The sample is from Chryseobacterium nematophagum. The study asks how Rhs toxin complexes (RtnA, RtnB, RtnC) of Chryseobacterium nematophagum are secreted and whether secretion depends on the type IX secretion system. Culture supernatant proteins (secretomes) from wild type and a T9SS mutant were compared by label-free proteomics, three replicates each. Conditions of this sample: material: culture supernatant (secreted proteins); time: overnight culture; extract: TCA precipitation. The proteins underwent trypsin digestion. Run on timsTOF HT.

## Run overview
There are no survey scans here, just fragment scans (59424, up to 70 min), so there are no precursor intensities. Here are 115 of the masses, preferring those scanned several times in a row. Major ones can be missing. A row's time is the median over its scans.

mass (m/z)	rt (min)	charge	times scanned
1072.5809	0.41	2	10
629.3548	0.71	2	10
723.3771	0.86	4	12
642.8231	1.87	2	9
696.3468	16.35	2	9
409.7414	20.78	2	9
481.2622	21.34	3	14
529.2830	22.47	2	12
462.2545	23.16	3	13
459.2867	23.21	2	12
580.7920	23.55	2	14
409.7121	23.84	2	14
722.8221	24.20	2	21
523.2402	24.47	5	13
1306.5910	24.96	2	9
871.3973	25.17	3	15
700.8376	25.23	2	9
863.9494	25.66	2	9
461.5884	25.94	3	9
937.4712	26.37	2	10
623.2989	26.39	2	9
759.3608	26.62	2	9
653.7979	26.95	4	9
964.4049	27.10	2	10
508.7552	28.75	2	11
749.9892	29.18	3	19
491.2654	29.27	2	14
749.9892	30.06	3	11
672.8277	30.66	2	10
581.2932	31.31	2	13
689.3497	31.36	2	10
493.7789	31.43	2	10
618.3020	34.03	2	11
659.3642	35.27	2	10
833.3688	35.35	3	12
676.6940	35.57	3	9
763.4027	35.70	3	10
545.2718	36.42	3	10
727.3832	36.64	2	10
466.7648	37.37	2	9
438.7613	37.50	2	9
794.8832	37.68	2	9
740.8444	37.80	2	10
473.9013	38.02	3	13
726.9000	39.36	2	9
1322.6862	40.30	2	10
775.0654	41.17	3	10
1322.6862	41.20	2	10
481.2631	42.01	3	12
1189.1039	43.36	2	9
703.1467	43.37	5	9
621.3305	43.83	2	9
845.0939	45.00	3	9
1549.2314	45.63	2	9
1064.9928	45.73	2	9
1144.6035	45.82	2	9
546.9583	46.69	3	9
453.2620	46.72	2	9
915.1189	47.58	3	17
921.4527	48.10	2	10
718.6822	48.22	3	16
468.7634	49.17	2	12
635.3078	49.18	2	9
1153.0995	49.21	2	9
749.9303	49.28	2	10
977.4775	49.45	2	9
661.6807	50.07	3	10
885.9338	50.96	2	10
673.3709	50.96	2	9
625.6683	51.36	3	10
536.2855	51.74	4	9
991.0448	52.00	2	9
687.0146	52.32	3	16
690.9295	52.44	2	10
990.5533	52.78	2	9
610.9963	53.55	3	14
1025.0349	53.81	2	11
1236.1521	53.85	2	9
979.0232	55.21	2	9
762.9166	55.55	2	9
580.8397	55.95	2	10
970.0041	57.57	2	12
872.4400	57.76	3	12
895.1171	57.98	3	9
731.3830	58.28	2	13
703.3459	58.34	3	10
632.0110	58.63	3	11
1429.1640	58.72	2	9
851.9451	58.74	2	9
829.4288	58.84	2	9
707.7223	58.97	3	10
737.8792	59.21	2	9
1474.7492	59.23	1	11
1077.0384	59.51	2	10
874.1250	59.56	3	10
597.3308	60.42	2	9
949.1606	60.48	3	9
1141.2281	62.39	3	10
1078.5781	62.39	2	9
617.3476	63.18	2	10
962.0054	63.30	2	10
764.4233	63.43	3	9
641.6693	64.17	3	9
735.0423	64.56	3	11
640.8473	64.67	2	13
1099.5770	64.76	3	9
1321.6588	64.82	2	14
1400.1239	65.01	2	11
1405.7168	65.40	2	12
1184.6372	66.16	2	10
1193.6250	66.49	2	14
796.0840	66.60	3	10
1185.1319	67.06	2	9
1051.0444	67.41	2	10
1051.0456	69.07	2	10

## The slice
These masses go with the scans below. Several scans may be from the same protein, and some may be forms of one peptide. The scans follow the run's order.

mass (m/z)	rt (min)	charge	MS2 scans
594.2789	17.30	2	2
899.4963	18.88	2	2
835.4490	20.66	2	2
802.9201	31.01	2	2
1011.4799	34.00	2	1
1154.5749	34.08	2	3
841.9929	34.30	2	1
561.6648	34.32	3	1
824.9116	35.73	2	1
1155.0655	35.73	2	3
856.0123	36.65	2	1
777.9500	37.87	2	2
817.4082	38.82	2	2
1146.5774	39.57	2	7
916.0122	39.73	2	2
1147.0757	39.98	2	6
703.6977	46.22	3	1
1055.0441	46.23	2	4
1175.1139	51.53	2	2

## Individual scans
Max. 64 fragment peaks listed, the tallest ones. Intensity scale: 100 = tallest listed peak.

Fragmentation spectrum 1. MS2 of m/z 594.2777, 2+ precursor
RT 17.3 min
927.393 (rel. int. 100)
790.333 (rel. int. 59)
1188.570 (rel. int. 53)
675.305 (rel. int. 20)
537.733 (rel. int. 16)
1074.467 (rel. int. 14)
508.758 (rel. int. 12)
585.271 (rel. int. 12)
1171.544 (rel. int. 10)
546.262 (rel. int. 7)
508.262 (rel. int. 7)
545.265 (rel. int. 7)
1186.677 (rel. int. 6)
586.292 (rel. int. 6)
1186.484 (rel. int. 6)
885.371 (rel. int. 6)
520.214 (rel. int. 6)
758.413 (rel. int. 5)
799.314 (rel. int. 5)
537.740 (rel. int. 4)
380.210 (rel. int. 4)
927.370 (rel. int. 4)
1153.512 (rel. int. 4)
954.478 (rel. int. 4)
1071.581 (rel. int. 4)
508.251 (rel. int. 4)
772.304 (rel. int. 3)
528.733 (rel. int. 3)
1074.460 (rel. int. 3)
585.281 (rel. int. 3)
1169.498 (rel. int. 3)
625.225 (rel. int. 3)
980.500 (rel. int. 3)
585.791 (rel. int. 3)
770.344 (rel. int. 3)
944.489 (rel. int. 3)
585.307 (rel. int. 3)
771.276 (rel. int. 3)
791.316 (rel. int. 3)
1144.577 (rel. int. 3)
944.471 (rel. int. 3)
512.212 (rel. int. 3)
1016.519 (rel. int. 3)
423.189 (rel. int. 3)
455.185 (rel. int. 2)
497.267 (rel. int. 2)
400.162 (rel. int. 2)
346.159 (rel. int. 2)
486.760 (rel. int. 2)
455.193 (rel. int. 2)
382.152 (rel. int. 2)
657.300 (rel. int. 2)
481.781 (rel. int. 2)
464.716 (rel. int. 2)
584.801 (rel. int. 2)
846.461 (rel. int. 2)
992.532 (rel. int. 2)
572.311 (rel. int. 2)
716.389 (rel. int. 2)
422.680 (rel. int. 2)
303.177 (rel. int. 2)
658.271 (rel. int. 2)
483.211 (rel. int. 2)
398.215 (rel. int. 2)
Peaks accounted for:
y2 +QR 303.177
y4 +NE 546.262
y5 +E 675.305
y6 +D 790.333
y7 +H 927.393
y8 +F 1074.460
y8^2 537.733
b3 +IFH 398.215
b7 885.371
y5-H2O 657.300
y5-NH3 658.271
y7-H2O^2 455.193
y8-H2O^2 528.733
b3-H2O 380.210
precursor-H2O^2 585.271
int(FHD) 400.162
Candidates, best first: {"IFHDENEQR": 0.99}

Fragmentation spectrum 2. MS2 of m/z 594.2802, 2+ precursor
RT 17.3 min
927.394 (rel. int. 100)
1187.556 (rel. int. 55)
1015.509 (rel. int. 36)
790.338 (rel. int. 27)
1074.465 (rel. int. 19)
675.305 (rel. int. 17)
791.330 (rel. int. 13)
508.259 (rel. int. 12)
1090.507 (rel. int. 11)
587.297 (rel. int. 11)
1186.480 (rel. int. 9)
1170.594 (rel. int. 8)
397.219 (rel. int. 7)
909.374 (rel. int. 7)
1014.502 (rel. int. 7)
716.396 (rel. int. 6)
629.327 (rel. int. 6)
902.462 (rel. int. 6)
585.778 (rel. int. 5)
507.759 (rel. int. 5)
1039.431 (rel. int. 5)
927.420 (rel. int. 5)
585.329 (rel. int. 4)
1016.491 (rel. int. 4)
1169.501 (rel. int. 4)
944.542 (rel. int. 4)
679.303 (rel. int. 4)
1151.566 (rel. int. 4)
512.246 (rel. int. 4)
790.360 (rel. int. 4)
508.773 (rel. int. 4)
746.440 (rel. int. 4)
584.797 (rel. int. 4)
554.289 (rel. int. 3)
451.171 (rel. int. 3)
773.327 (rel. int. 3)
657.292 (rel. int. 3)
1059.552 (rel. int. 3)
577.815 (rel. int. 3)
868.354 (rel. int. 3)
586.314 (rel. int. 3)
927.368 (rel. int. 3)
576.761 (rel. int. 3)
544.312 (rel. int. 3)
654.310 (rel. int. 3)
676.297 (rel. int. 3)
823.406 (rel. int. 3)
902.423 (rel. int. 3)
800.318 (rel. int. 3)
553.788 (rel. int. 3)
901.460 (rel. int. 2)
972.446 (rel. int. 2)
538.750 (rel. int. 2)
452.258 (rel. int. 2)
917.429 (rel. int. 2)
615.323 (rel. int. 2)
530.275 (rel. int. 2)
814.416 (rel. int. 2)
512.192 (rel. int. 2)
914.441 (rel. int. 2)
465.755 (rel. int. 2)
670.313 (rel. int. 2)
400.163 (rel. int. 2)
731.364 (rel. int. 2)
Same precursor as scan 1 and at about the same time. Shared peaks include that scan's y5, y6, y7 and y8.
Peaks accounted for:
y5 675.305
y6 +D 790.338
y7 +H 927.394
y8 +F 1074.465
y5-H2O 657.292
y7-H2O 909.374
b7-NH3 868.354
int(FHD) 400.163
Candidates, best first: {"IFHDENEQR": 0.98}

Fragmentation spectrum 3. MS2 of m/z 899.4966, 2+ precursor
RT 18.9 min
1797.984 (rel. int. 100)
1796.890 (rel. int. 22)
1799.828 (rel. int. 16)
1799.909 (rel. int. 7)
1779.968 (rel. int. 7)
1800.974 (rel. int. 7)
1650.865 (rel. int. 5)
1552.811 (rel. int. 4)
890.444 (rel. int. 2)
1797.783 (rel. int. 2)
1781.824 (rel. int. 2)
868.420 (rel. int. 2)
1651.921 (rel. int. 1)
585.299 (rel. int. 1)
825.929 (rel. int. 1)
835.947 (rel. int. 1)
Peaks accounted for:
y5 585.299
b14 1552.811
precursor 1797.984
Candidates, best first: {"KKQTGTISQQLHSDVK": 0.60}

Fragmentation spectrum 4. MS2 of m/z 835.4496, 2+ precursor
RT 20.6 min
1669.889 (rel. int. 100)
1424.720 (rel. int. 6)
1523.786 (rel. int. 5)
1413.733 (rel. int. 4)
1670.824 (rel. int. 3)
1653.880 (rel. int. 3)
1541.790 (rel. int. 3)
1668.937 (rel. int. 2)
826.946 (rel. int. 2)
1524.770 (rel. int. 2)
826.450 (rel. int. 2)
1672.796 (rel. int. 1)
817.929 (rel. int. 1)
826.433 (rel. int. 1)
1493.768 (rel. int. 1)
Peaks accounted for:
y7 826.450
y13 1413.733
y14 +Q 1541.790
b13 1424.720
b14 +V 1523.786
y14-NH3 1524.770
precursor-NH3^2 826.946
precursor 1669.889
Candidates, best first: {"KQTGTISQQLHSDVK": 0.90}

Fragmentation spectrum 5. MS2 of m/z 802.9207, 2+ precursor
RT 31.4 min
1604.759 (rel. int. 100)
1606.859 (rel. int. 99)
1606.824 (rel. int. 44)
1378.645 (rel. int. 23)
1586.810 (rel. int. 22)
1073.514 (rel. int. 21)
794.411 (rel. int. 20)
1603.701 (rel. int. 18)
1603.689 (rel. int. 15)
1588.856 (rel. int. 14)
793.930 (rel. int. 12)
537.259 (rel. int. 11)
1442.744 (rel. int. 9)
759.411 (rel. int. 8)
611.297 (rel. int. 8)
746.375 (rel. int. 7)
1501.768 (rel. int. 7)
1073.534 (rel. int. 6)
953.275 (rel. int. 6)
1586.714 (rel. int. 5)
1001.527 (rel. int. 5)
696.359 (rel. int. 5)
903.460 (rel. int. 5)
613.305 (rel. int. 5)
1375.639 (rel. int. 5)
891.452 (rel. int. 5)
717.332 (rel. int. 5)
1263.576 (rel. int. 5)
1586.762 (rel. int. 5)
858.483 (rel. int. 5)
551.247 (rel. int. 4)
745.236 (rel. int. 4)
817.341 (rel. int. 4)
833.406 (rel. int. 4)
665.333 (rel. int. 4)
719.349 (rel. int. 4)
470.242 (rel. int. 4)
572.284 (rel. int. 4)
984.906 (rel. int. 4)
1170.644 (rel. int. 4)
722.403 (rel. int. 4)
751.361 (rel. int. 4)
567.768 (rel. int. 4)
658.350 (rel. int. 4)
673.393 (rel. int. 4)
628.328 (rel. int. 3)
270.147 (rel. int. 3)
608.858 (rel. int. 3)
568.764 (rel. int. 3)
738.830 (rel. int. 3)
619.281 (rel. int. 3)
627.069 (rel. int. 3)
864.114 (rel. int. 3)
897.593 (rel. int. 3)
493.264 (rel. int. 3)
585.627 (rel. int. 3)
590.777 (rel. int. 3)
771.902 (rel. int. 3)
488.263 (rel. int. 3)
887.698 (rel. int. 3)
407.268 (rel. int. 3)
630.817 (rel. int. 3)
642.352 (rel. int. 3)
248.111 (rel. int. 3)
Peaks accounted for:
y4 488.263
y6 +ND 717.332
y9 +PMK 1073.514
y9^2 537.259
y12 +ASF 1378.645
y13^2 +I 746.375
b9-NH3^2 493.264
precursor-NH3^2 794.411
Candidates, best first: {"LIASFPMKNDNAQR": 0.90}

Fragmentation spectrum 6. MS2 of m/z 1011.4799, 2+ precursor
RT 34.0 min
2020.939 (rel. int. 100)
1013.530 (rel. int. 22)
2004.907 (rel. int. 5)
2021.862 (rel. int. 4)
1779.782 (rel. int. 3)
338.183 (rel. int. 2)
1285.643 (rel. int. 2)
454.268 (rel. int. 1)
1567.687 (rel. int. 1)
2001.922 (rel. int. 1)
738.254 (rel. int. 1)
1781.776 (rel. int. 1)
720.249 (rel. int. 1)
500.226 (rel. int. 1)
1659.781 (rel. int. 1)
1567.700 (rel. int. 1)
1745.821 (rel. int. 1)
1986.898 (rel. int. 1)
Peaks accounted for:
y2 +YR 338.183
y14 1659.781
b5 500.226
Candidates, best first: {"GSAFHNENIDGVTINDYR": 0.60}

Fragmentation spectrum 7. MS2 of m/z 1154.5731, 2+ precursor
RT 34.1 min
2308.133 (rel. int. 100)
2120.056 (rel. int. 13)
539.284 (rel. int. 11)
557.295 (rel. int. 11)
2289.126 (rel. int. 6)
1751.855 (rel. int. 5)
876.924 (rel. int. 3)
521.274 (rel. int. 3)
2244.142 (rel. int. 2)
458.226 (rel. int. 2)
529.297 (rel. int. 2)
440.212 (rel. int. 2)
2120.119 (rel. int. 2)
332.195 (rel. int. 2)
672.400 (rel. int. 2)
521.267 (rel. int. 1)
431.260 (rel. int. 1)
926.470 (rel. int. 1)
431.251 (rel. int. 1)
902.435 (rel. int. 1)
Peaks accounted for:
y3 +QGK 332.195
y4 +V 431.260
y6 +QI 672.400
y17 1751.855
y21 2120.056
b5 458.226
b6 +V 557.295
b9 +PTM[+15.9949] 902.435
b5-H2O 440.212
b6-H2O 539.284
a6 529.297
precursor 2308.133
Candidates, best first: {"TSPATVPTM[+15.9949]GTSTSTAEQIVQGK": 0.90}

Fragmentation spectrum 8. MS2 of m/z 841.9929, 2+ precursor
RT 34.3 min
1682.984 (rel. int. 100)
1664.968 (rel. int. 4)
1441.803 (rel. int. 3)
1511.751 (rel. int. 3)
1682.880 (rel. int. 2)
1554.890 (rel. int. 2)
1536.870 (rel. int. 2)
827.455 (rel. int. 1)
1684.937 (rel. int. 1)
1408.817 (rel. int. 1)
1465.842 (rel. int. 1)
Peaks accounted for:
y14 1441.803
y15 +L 1554.890
b7 827.455
b13 1408.817
b14 +G 1465.842
b15 +A 1536.870
precursor 1682.984
Candidates, best first: {"KLIIEDDRVLGGVGAK": 0.90}

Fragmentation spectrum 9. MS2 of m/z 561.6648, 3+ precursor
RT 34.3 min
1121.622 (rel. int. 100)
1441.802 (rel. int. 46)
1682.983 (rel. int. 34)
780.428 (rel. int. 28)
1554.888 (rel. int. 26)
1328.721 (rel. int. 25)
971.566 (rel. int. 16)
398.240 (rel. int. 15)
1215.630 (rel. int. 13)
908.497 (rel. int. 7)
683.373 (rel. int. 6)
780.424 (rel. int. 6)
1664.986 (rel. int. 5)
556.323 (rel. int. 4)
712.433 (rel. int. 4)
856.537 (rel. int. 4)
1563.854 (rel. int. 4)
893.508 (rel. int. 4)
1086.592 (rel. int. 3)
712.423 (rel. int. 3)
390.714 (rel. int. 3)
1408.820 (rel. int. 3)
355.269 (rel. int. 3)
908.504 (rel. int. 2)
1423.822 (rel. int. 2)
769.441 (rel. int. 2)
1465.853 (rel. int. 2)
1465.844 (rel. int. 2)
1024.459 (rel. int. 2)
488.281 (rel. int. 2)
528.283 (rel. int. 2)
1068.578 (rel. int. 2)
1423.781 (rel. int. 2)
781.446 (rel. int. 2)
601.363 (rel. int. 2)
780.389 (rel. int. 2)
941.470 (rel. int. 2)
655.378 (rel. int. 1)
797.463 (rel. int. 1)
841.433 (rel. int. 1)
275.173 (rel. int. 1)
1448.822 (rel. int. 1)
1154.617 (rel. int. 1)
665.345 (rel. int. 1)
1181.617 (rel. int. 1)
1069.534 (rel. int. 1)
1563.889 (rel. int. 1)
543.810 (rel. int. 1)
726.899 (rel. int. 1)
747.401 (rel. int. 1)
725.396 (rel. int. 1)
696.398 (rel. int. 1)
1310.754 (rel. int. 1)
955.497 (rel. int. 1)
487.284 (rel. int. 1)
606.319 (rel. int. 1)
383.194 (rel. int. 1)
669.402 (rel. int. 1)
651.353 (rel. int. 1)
Same neutral mass as scan 8, in a different charge state and at about the same time. Recurring here: scan 8's b13, b14, y14 and y15.
Peaks accounted for:
y3 +GAK 275.173
y6 +GGV 488.281
y7 +L 601.363
y9 +RV 856.537
y10 +D 971.566
y11 +D 1086.592
y12 +E 1215.630
y13 +I 1328.721
y14 +I 1441.802
y15 +L 1554.888
b3 +KLI 355.269
b6 +IED 712.423
b12^2 655.378
b13 +V 1408.820
b14 +G 1465.844
y11-H2O 1068.578
y14-H2O 1423.781
y15-NH3^2 769.441
b13-NH3^2 696.398
b14-NH3 1448.822
precursor 1682.983
Candidates, best first: {"KLIIEDDRVLGGVGAK": 0.99}

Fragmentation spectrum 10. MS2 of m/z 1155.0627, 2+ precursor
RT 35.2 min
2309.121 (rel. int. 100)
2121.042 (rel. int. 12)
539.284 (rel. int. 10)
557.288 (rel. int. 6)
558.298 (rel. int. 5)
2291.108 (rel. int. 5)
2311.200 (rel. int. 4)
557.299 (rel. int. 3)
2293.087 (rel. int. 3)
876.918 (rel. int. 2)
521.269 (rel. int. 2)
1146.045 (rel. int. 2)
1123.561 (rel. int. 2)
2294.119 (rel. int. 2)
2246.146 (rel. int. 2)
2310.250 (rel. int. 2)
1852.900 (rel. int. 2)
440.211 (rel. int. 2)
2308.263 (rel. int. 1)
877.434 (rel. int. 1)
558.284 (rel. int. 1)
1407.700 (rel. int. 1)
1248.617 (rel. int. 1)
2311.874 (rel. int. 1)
Peaks accounted for:
y14 1407.700
y17^2 +PTM[+15.9949] 876.918
y21 2121.042
b6 557.288
b5-H2O 440.211
b6-H2O 539.284
precursor-H2O^2 1146.045
precursor 2309.121
Candidates, best first: {"TSPATVPTM[+15.9949]GTSTSTAEQIVQ[+0.9840]GK": 0.25, "TSPATVPTM[+15.9949]GTSTSTAEQ[+0.9840]IVQGK": 0.25}

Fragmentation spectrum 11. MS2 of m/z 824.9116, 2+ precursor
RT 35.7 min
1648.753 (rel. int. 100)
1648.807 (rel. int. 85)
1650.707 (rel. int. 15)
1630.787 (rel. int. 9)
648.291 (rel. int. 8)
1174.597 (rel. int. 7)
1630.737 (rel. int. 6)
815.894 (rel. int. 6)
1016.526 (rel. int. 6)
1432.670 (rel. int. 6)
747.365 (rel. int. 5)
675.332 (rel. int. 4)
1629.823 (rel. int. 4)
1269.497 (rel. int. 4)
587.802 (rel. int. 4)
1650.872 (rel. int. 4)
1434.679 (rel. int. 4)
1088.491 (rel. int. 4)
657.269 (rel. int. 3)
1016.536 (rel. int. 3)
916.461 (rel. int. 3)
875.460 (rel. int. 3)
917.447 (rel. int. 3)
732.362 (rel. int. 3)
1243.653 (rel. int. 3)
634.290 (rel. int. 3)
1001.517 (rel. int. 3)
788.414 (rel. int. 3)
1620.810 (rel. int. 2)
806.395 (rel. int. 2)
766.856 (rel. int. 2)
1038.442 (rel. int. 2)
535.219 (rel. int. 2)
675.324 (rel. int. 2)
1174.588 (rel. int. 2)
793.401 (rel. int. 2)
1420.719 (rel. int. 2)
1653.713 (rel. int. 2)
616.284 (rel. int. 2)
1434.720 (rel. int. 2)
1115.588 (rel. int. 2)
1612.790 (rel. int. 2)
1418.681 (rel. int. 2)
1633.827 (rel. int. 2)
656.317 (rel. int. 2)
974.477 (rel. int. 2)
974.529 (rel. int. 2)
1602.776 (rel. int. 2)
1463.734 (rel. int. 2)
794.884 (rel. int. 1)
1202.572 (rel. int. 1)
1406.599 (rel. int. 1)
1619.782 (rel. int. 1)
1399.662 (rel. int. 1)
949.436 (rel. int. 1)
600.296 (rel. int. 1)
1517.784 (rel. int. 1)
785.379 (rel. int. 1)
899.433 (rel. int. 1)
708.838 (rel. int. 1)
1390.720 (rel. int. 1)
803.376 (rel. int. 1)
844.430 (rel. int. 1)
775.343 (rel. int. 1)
Peaks accounted for:
y6 675.332
y7 +L 788.414
y8 +E 917.447
y14 1517.784
b7 732.362
b9 +EL 974.477
y5-H2O 600.296
y8-H2O 899.433
precursor-H2O^2 815.894
precursor 1648.807
Candidates, best first: {"MTSAQ[+0.9840]VIELGLNDEK": 0.45}

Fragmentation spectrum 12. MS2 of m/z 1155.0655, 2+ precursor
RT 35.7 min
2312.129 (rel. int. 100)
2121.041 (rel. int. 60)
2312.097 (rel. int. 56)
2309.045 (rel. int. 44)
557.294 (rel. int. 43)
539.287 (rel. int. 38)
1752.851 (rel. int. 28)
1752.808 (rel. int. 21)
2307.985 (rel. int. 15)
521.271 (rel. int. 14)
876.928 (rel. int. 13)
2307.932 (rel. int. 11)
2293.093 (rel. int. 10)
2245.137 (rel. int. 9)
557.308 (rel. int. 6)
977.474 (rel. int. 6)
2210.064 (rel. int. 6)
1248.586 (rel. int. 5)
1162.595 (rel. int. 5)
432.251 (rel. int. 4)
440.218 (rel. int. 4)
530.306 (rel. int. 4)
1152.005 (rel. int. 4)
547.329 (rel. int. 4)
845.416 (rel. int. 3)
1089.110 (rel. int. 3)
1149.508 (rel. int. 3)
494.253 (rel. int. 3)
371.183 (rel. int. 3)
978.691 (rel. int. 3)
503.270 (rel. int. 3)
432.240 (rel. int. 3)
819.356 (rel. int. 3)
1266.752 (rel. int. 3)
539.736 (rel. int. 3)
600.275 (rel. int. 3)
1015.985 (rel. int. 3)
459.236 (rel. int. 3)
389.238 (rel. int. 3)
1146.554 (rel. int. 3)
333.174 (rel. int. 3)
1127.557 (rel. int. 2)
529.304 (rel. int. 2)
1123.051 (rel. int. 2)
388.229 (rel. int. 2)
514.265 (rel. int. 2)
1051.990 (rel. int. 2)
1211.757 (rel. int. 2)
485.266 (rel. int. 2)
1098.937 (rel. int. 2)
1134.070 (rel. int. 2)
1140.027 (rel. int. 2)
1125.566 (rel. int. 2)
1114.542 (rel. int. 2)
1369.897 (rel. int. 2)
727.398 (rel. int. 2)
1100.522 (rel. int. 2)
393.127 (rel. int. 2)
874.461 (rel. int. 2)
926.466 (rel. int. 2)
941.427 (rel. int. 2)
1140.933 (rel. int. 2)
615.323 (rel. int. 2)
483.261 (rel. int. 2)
Peaks accounted for: no assignments
Candidates, best first: unassigned

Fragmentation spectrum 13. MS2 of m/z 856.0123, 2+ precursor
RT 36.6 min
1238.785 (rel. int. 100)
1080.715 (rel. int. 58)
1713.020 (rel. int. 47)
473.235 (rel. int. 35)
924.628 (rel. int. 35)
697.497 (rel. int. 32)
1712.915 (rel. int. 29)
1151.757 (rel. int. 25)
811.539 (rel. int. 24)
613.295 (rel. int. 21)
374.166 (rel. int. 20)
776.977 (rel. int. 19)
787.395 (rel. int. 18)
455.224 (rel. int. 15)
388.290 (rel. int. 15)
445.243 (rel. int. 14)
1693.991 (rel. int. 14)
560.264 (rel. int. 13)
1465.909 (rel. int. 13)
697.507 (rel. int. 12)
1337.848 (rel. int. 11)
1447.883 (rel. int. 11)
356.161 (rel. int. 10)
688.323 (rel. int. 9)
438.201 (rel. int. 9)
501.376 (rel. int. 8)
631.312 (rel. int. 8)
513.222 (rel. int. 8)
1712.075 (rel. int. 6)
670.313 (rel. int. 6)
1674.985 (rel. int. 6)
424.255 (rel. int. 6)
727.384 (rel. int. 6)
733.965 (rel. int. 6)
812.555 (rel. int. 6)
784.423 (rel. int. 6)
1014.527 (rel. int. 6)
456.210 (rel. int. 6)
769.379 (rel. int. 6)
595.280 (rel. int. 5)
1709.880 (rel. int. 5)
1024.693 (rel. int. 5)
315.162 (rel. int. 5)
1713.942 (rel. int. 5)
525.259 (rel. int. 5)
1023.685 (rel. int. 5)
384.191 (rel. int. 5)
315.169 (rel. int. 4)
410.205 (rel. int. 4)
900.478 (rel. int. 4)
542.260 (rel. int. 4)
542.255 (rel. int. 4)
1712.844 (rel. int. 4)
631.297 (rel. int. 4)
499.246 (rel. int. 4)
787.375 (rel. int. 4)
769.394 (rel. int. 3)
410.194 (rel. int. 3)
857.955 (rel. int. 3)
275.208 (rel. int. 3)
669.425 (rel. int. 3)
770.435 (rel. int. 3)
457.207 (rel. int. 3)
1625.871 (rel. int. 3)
Peaks accounted for:
y2 +KK 275.208
y3 +L 388.290
y4 +I 501.376
y6 +PV 697.497
y7 +N 811.539
y8 +I 924.628
y9 +V 1023.685
y10 +G 1080.715
y11 +A 1151.757
y12 +S 1238.785
y13 +V 1337.848
y13^2 669.425
y14 +Q 1465.909
y15^2 +S 776.977
b4 374.166
b5 +V 473.235
b6 +S 560.264
b7 +A 631.312
b8 +G 688.323
b9 +V 787.395
b10 +I 900.478
b11 +N 1014.527
y14-H2O 1447.883
b4-H2O 356.161
b5-H2O 455.224
b5-NH3 456.210
b6-H2O 542.255
b7-H2O 613.295
b8-H2O 670.313
b9-H2O 769.379
a5 445.243
int(VINP) 424.255
y9+i 1024.693
Candidates, best first: {"SASQVSAGVINPVILKK": 0.99}

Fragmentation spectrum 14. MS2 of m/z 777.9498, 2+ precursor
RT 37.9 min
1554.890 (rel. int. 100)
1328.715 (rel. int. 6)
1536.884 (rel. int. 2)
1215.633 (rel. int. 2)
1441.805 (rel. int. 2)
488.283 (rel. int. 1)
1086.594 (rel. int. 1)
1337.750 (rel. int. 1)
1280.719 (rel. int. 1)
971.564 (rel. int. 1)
Compared with scan 8, this peptide measures about 128.09 Da lighter. Recurring here: scan 8's y14. Shifted by that mass: scan 8's b13 to 1280.719 (b12 here), b14 to 1337.750 (b13 here).
Peaks accounted for:
y6 488.283
y10 971.564
y11 +D 1086.594
y12 +E 1215.633
y13 +I 1328.715
y14 +I 1441.805
b12 1280.719
b13 +G 1337.750
precursor 1554.890
Candidates, best first: {"LIIEDDRVLGGVGAK": 0.90}

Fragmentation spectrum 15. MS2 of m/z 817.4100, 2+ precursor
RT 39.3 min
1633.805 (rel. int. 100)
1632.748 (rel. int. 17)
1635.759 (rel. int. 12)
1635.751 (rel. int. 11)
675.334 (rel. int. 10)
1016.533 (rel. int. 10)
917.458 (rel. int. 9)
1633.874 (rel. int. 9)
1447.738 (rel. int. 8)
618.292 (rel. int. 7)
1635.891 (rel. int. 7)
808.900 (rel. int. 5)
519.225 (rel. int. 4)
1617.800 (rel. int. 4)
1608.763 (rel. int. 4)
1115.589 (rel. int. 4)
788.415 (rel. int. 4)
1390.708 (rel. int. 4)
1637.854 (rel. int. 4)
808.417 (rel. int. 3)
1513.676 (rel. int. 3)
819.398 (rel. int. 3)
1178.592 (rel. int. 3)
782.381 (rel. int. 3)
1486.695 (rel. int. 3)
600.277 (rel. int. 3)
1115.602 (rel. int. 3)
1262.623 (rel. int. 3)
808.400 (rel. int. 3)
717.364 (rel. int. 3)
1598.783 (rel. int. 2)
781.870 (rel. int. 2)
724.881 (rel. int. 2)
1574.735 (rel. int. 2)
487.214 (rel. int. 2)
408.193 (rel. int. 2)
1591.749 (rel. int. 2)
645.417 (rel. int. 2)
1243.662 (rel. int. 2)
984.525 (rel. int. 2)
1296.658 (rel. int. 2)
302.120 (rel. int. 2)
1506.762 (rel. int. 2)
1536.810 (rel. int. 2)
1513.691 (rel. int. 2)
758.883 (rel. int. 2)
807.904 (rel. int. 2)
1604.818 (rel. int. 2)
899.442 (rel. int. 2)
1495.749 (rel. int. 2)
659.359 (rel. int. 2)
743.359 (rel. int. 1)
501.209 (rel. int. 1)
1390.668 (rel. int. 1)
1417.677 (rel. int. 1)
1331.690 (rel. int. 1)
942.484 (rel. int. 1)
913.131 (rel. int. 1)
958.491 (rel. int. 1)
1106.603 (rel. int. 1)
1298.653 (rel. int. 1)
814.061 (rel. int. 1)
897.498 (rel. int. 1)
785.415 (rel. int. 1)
Peaks accounted for:
y6 675.334
y7 +L 788.415
y8 +E 917.458
y9 +V 1016.533
y10 +V 1115.589
y11 +Q 1243.662
b5 519.225
b6 +V 618.292
b7 +V 717.364
y4-H2O 487.214
y8-H2O 899.442
b3-H2O 302.120
b5-H2O 501.209
b6-H2O 600.277
precursor-H2O^2 808.400
precursor-NH3^2 808.900
precursor 1633.805
Candidates, best first: {"MTSAQVVELGLNDEK": 0.90}

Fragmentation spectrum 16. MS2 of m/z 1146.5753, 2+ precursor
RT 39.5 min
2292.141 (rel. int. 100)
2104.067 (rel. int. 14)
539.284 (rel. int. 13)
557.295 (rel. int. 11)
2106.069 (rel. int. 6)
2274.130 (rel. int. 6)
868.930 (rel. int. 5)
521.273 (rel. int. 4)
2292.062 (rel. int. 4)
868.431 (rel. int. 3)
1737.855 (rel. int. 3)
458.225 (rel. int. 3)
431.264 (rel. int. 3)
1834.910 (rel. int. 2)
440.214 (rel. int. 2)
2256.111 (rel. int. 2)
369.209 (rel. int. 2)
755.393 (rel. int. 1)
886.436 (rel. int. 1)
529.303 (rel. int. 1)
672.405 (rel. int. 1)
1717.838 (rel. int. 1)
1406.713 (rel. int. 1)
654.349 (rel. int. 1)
Against scan 7, this peptide measures about 16.00 Da lighter. Shared peaks include scan 7's b5, b6, y4 and y6. Moved by the same mass: scan 7's b9 to 886.436, y21 to 2104.067.
Peaks accounted for:
y4 431.264
y6 +QI 672.405
y14 1406.713
y17^2 +PTM 868.431
y18 +V 1834.910
y21 +PAT 2104.067
b5 458.225
b6 +V 557.295
b7 +P 654.349
b8 +T 755.393
b9 +M 886.436
y17-H2O 1717.838
b5-H2O 440.214
b6-H2O 539.284
precursor 2292.141
y17^2+i 868.930
Candidates, best first: {"TSPATVPTMGTSTSTAEQIVQGK": 0.90}

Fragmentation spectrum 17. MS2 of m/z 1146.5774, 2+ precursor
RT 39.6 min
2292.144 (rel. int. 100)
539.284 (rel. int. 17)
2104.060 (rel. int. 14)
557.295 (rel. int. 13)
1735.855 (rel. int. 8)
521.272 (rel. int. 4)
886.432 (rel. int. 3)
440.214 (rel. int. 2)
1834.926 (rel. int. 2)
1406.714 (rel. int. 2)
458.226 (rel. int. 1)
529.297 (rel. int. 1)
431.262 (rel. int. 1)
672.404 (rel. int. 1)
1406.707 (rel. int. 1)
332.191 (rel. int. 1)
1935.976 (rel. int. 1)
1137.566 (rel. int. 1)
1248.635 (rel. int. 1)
The same precursor as scan 16 and at about the same time. The peaks in common include scan 16's b5, b6, b9, y4, y6, y14, y18 and y21.
Peaks accounted for:
y3 +QGK 332.191
y4 +V 431.262
y6 +QI 672.404
y12 1248.635
y14 +GT 1406.714
y17 +PTM 1735.855
y18 +V 1834.926
y19 +T 1935.976
y21 +PA 2104.060
b5 458.226
b6 +V 557.295
b9 +PTM 886.432
b5-H2O 440.214
b6-H2O 539.284
a6 529.297
precursor-H2O^2 1137.566
precursor 2292.144
Candidates, best first: {"TSPATVPTMGTSTSTAEQIVQGK": 0.90}

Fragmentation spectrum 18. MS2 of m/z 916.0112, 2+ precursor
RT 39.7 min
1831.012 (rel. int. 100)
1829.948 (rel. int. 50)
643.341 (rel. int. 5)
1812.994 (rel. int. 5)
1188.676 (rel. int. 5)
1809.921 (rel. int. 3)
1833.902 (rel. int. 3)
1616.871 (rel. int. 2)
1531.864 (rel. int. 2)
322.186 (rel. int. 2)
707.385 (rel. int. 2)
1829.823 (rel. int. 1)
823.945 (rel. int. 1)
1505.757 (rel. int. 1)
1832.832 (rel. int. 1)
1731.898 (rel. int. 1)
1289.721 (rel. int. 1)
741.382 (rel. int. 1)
Peaks accounted for:
y6 707.385
y11 1188.676
y12 +T 1289.721
y14 +KN 1531.864
y15^2 +D 823.945
b6 643.341
precursor 1831.012
Candidates, best first: {"LADKNTPTGLIAYQLGR": 0.90}

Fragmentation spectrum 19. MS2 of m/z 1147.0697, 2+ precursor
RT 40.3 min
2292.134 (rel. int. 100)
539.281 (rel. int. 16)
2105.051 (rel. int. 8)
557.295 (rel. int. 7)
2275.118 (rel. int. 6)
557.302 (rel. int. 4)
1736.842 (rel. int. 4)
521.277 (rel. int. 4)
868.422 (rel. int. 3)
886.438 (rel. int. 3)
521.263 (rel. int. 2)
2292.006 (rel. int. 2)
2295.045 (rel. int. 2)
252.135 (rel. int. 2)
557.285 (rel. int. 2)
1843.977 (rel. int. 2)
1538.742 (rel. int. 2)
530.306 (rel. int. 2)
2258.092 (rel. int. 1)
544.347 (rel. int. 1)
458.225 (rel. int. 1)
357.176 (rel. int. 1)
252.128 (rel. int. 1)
Relative to scan 17, this peptide measures about 0.98 Da heavier. Recurring here: that scan's b5, b6 and b9. Shifted by that mass: scan 17's y17 to 1736.842, y21 to 2105.051.
Peaks accounted for:
y5 544.347
y15 1538.742
y17 +PT 1736.842
y21 2105.051
b4 357.176
b5 +T 458.225
b6 +V 557.295
b9 +PTM 886.438
b6-H2O 539.281
b9-H2O 868.422
Candidates, best first: {"TSPATVPTMGTSTSTAEQ[+0.9840]IVQGK": 0.75}

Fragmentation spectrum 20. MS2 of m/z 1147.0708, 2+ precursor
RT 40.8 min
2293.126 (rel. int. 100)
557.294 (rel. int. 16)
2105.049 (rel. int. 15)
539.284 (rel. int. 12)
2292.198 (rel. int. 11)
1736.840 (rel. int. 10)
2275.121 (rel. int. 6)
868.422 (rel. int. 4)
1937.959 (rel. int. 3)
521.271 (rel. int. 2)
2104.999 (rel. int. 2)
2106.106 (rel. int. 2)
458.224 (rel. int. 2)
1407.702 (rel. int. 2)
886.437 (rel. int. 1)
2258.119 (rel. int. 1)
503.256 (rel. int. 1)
Peaks accounted for:
y14 1407.702
y17 +PTM 1736.840
y21 2105.049
b5 458.224
b6 +V 557.294
b9 +PTM 886.437
b6-H2O 539.284
b9-H2O 868.422
precursor 2293.126
Candidates, best first: {"TSPATVPTMGTSTSTAEQIVQ[+0.9840]GK": 0.25, "TSPATVPTMGTSTSTAEQ[+0.9840]IVQGK": 0.25}

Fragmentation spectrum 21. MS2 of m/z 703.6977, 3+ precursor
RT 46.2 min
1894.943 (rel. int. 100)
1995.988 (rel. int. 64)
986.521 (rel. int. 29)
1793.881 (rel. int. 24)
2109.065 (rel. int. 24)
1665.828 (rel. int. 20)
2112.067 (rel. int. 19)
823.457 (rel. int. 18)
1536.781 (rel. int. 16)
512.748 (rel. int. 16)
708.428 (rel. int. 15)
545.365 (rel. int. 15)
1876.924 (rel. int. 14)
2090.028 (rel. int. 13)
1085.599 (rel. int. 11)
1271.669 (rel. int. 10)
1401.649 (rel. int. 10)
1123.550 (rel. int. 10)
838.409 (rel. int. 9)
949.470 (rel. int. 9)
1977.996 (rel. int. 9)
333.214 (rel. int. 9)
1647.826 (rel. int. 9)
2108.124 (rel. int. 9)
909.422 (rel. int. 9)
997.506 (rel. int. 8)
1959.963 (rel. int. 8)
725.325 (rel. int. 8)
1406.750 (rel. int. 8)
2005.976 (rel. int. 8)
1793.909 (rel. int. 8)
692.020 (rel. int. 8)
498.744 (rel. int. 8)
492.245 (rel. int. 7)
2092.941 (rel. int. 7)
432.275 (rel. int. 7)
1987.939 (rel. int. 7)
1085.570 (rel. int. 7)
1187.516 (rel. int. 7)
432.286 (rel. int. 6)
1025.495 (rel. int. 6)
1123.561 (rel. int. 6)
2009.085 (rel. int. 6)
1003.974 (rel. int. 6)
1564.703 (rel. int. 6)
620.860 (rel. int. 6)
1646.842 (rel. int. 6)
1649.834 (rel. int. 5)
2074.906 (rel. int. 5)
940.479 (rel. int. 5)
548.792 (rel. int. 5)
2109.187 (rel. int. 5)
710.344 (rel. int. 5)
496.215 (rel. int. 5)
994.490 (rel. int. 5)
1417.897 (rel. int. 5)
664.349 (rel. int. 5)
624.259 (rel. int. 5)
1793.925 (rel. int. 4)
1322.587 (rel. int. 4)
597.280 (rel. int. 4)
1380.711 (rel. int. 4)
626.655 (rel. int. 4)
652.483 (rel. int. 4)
Peaks accounted for:
y3 +SVK 333.214
y4 +V 432.286
y5 +I 545.365
y6 +Y 708.428
y7 +D 823.457
y8 +Y 986.521
y9 +V 1085.599
y10 +W 1271.669
y12 +HQ 1536.781
y14 +EQ 1793.881
y15 +T 1894.943
y16 +T 1995.988
b6 710.344
b7 +Q 838.409
b8^2 +W 512.748
b9 +V 1123.550
b11 +YD 1401.649
b12 +Y 1564.703
y13-H2O 1646.842
y13-NH3 1647.826
y15-H2O 1876.924
y16-H2O 1977.996
precursor 2109.065
int(TEQH) 496.215
Candidates, best first: {"LTTEQHQWVYDYIVSVK": 0.99}

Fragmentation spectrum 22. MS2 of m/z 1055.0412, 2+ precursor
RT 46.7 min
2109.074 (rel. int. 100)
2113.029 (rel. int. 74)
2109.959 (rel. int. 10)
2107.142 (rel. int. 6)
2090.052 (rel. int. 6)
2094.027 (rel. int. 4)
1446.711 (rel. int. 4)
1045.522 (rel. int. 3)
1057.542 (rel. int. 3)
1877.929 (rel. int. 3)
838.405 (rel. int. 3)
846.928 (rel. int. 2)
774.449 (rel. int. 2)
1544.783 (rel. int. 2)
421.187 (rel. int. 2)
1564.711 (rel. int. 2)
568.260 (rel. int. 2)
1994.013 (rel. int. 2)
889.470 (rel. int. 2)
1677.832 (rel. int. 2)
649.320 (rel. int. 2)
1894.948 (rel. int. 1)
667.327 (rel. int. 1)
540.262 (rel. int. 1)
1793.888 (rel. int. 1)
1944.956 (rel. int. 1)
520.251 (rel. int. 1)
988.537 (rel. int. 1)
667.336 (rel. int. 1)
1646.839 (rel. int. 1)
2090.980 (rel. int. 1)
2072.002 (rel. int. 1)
The same neutral mass as scan 21, at another charge and at about the same time. The peaks in common include that scan's b7, b12, y14 and y15.
Peaks accounted for:
y14 1793.888
y15 +T 1894.948
b7 838.405
b12 1564.711
y13-H2O 1646.839
y15-NH3 1877.929
b16-H2O 1944.956
precursor 2109.074
Candidates, best first: {"LTTEQHQWVYDYIVSVK": 0.90}

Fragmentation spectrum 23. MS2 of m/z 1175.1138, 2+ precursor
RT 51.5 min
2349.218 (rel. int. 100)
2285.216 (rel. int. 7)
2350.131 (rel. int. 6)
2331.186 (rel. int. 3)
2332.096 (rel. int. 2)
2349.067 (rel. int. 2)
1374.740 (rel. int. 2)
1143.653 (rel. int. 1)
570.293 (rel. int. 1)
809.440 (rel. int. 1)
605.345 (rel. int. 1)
Peaks accounted for:
y5 605.345
y12 1374.740
precursor 2349.218
Candidates, best first: {"M[+15.9949]TSAQVVELGLNDEKIMSLVR": 0.60}

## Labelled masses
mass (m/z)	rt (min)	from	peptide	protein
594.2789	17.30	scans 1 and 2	IFHDENEQR	FAD-binding oxidoreductase (A0A3M7TKR0)
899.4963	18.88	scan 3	KKQTGTISQQLHSDVK (uncertain)	Lipoprotein (A0A3M7L8L6), if the peptide is right
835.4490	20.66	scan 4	KQTGTISQQLHSDVK	Lipoprotein (A0A3M7L8L6)
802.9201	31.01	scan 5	LIASFPMKNDNAQR	Lipoprotein (A0A3M7L8L6)
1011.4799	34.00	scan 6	GSAFHNENIDGVTINDYR (uncertain)	Lipoprotein (A0A3M7L8L6), if the peptide is right
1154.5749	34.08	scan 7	TSPATVPTM[+15.9949]GTSTSTAEQIVQGK	Cytochrome C (A0A3M7LEV6)
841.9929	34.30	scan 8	KLIIEDDRVLGGVGAK	Isoaspartyl peptidase (A0A3M7L8L9)
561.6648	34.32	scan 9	KLIIEDDRVLGGVGAK	Isoaspartyl peptidase (A0A3M7L8L9)
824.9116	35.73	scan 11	MTSAQ[+0.9840]VIELGLNDEK (only a guess)	a variant or close relative of Lipoprotein (A0A3M7L8L6), if the peptide is right
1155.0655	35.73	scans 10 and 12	TSPATVPTM[+15.9949]GTSTSTAEQIVQ[+0.9840]GK (only a guess)	Cytochrome C (A0A3M7LEV6), if the peptide is right
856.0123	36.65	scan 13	SASQVSAGVINPVILKK	FAD-binding oxidoreductase (A0A3M7TKR0)
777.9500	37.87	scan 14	LIIEDDRVLGGVGAK	Isoaspartyl peptidase (A0A3M7L8L9)
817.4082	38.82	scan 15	MTSAQVVELGLNDEK	Lipoprotein (A0A3M7L8L6)
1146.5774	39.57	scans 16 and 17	TSPATVPTMGTSTSTAEQIVQGK	Cytochrome C (A0A3M7LEV6)
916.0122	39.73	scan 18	LADKNTPTGLIAYQLGR	HTH psq-type domain-containing protein (A0A3M7LBI6)
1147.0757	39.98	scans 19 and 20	TSPATVPTMGTSTSTAEQ[+0.9840]IVQGK (uncertain)	Cytochrome C (A0A3M7LEV6), if the peptide is right
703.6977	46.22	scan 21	LTTEQHQWVYDYIVSVK	Cytochrome C (A0A3M7LEV6)
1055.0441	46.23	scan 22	LTTEQHQWVYDYIVSVK	Cytochrome C (A0A3M7LEV6)
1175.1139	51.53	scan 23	M[+15.9949]TSAQVVELGLNDEKIMSLVR (uncertain)	Lipoprotein (A0A3M7L8L6), if the peptide is right

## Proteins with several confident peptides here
- Scans 1, 2 and 13: 2 peptides of FAD-binding oxidoreductase (D1631_15535, A0A3M7TKR0). These scans cover residues 38-54 and 92-100 of its 344 residues.
- Scans 4, 5 and 15: 3 peptides of Lipoprotein (D1632_13195, A0A3M7L8L6). These scans cover residues 60-73, 87-101 and 307-321 of its 344 residues. Scans 3, 6, 11 and 23 may belong here too.
- Scans 7, 16, 17, 21 and 22: 2 peptides of Cytochrome C (D1632_01175, A0A3M7LEV6). These scans cover residues 22-44 and 81-97 of its 98 residues. Scans 10, 19 and 20 may belong here too.
- Scans 8, 9 and 14: 2 peptides of Isoaspartyl peptidase (D1632_12060, A0A3M7L8L9). These scans cover residues 106-121 of its 280 residues.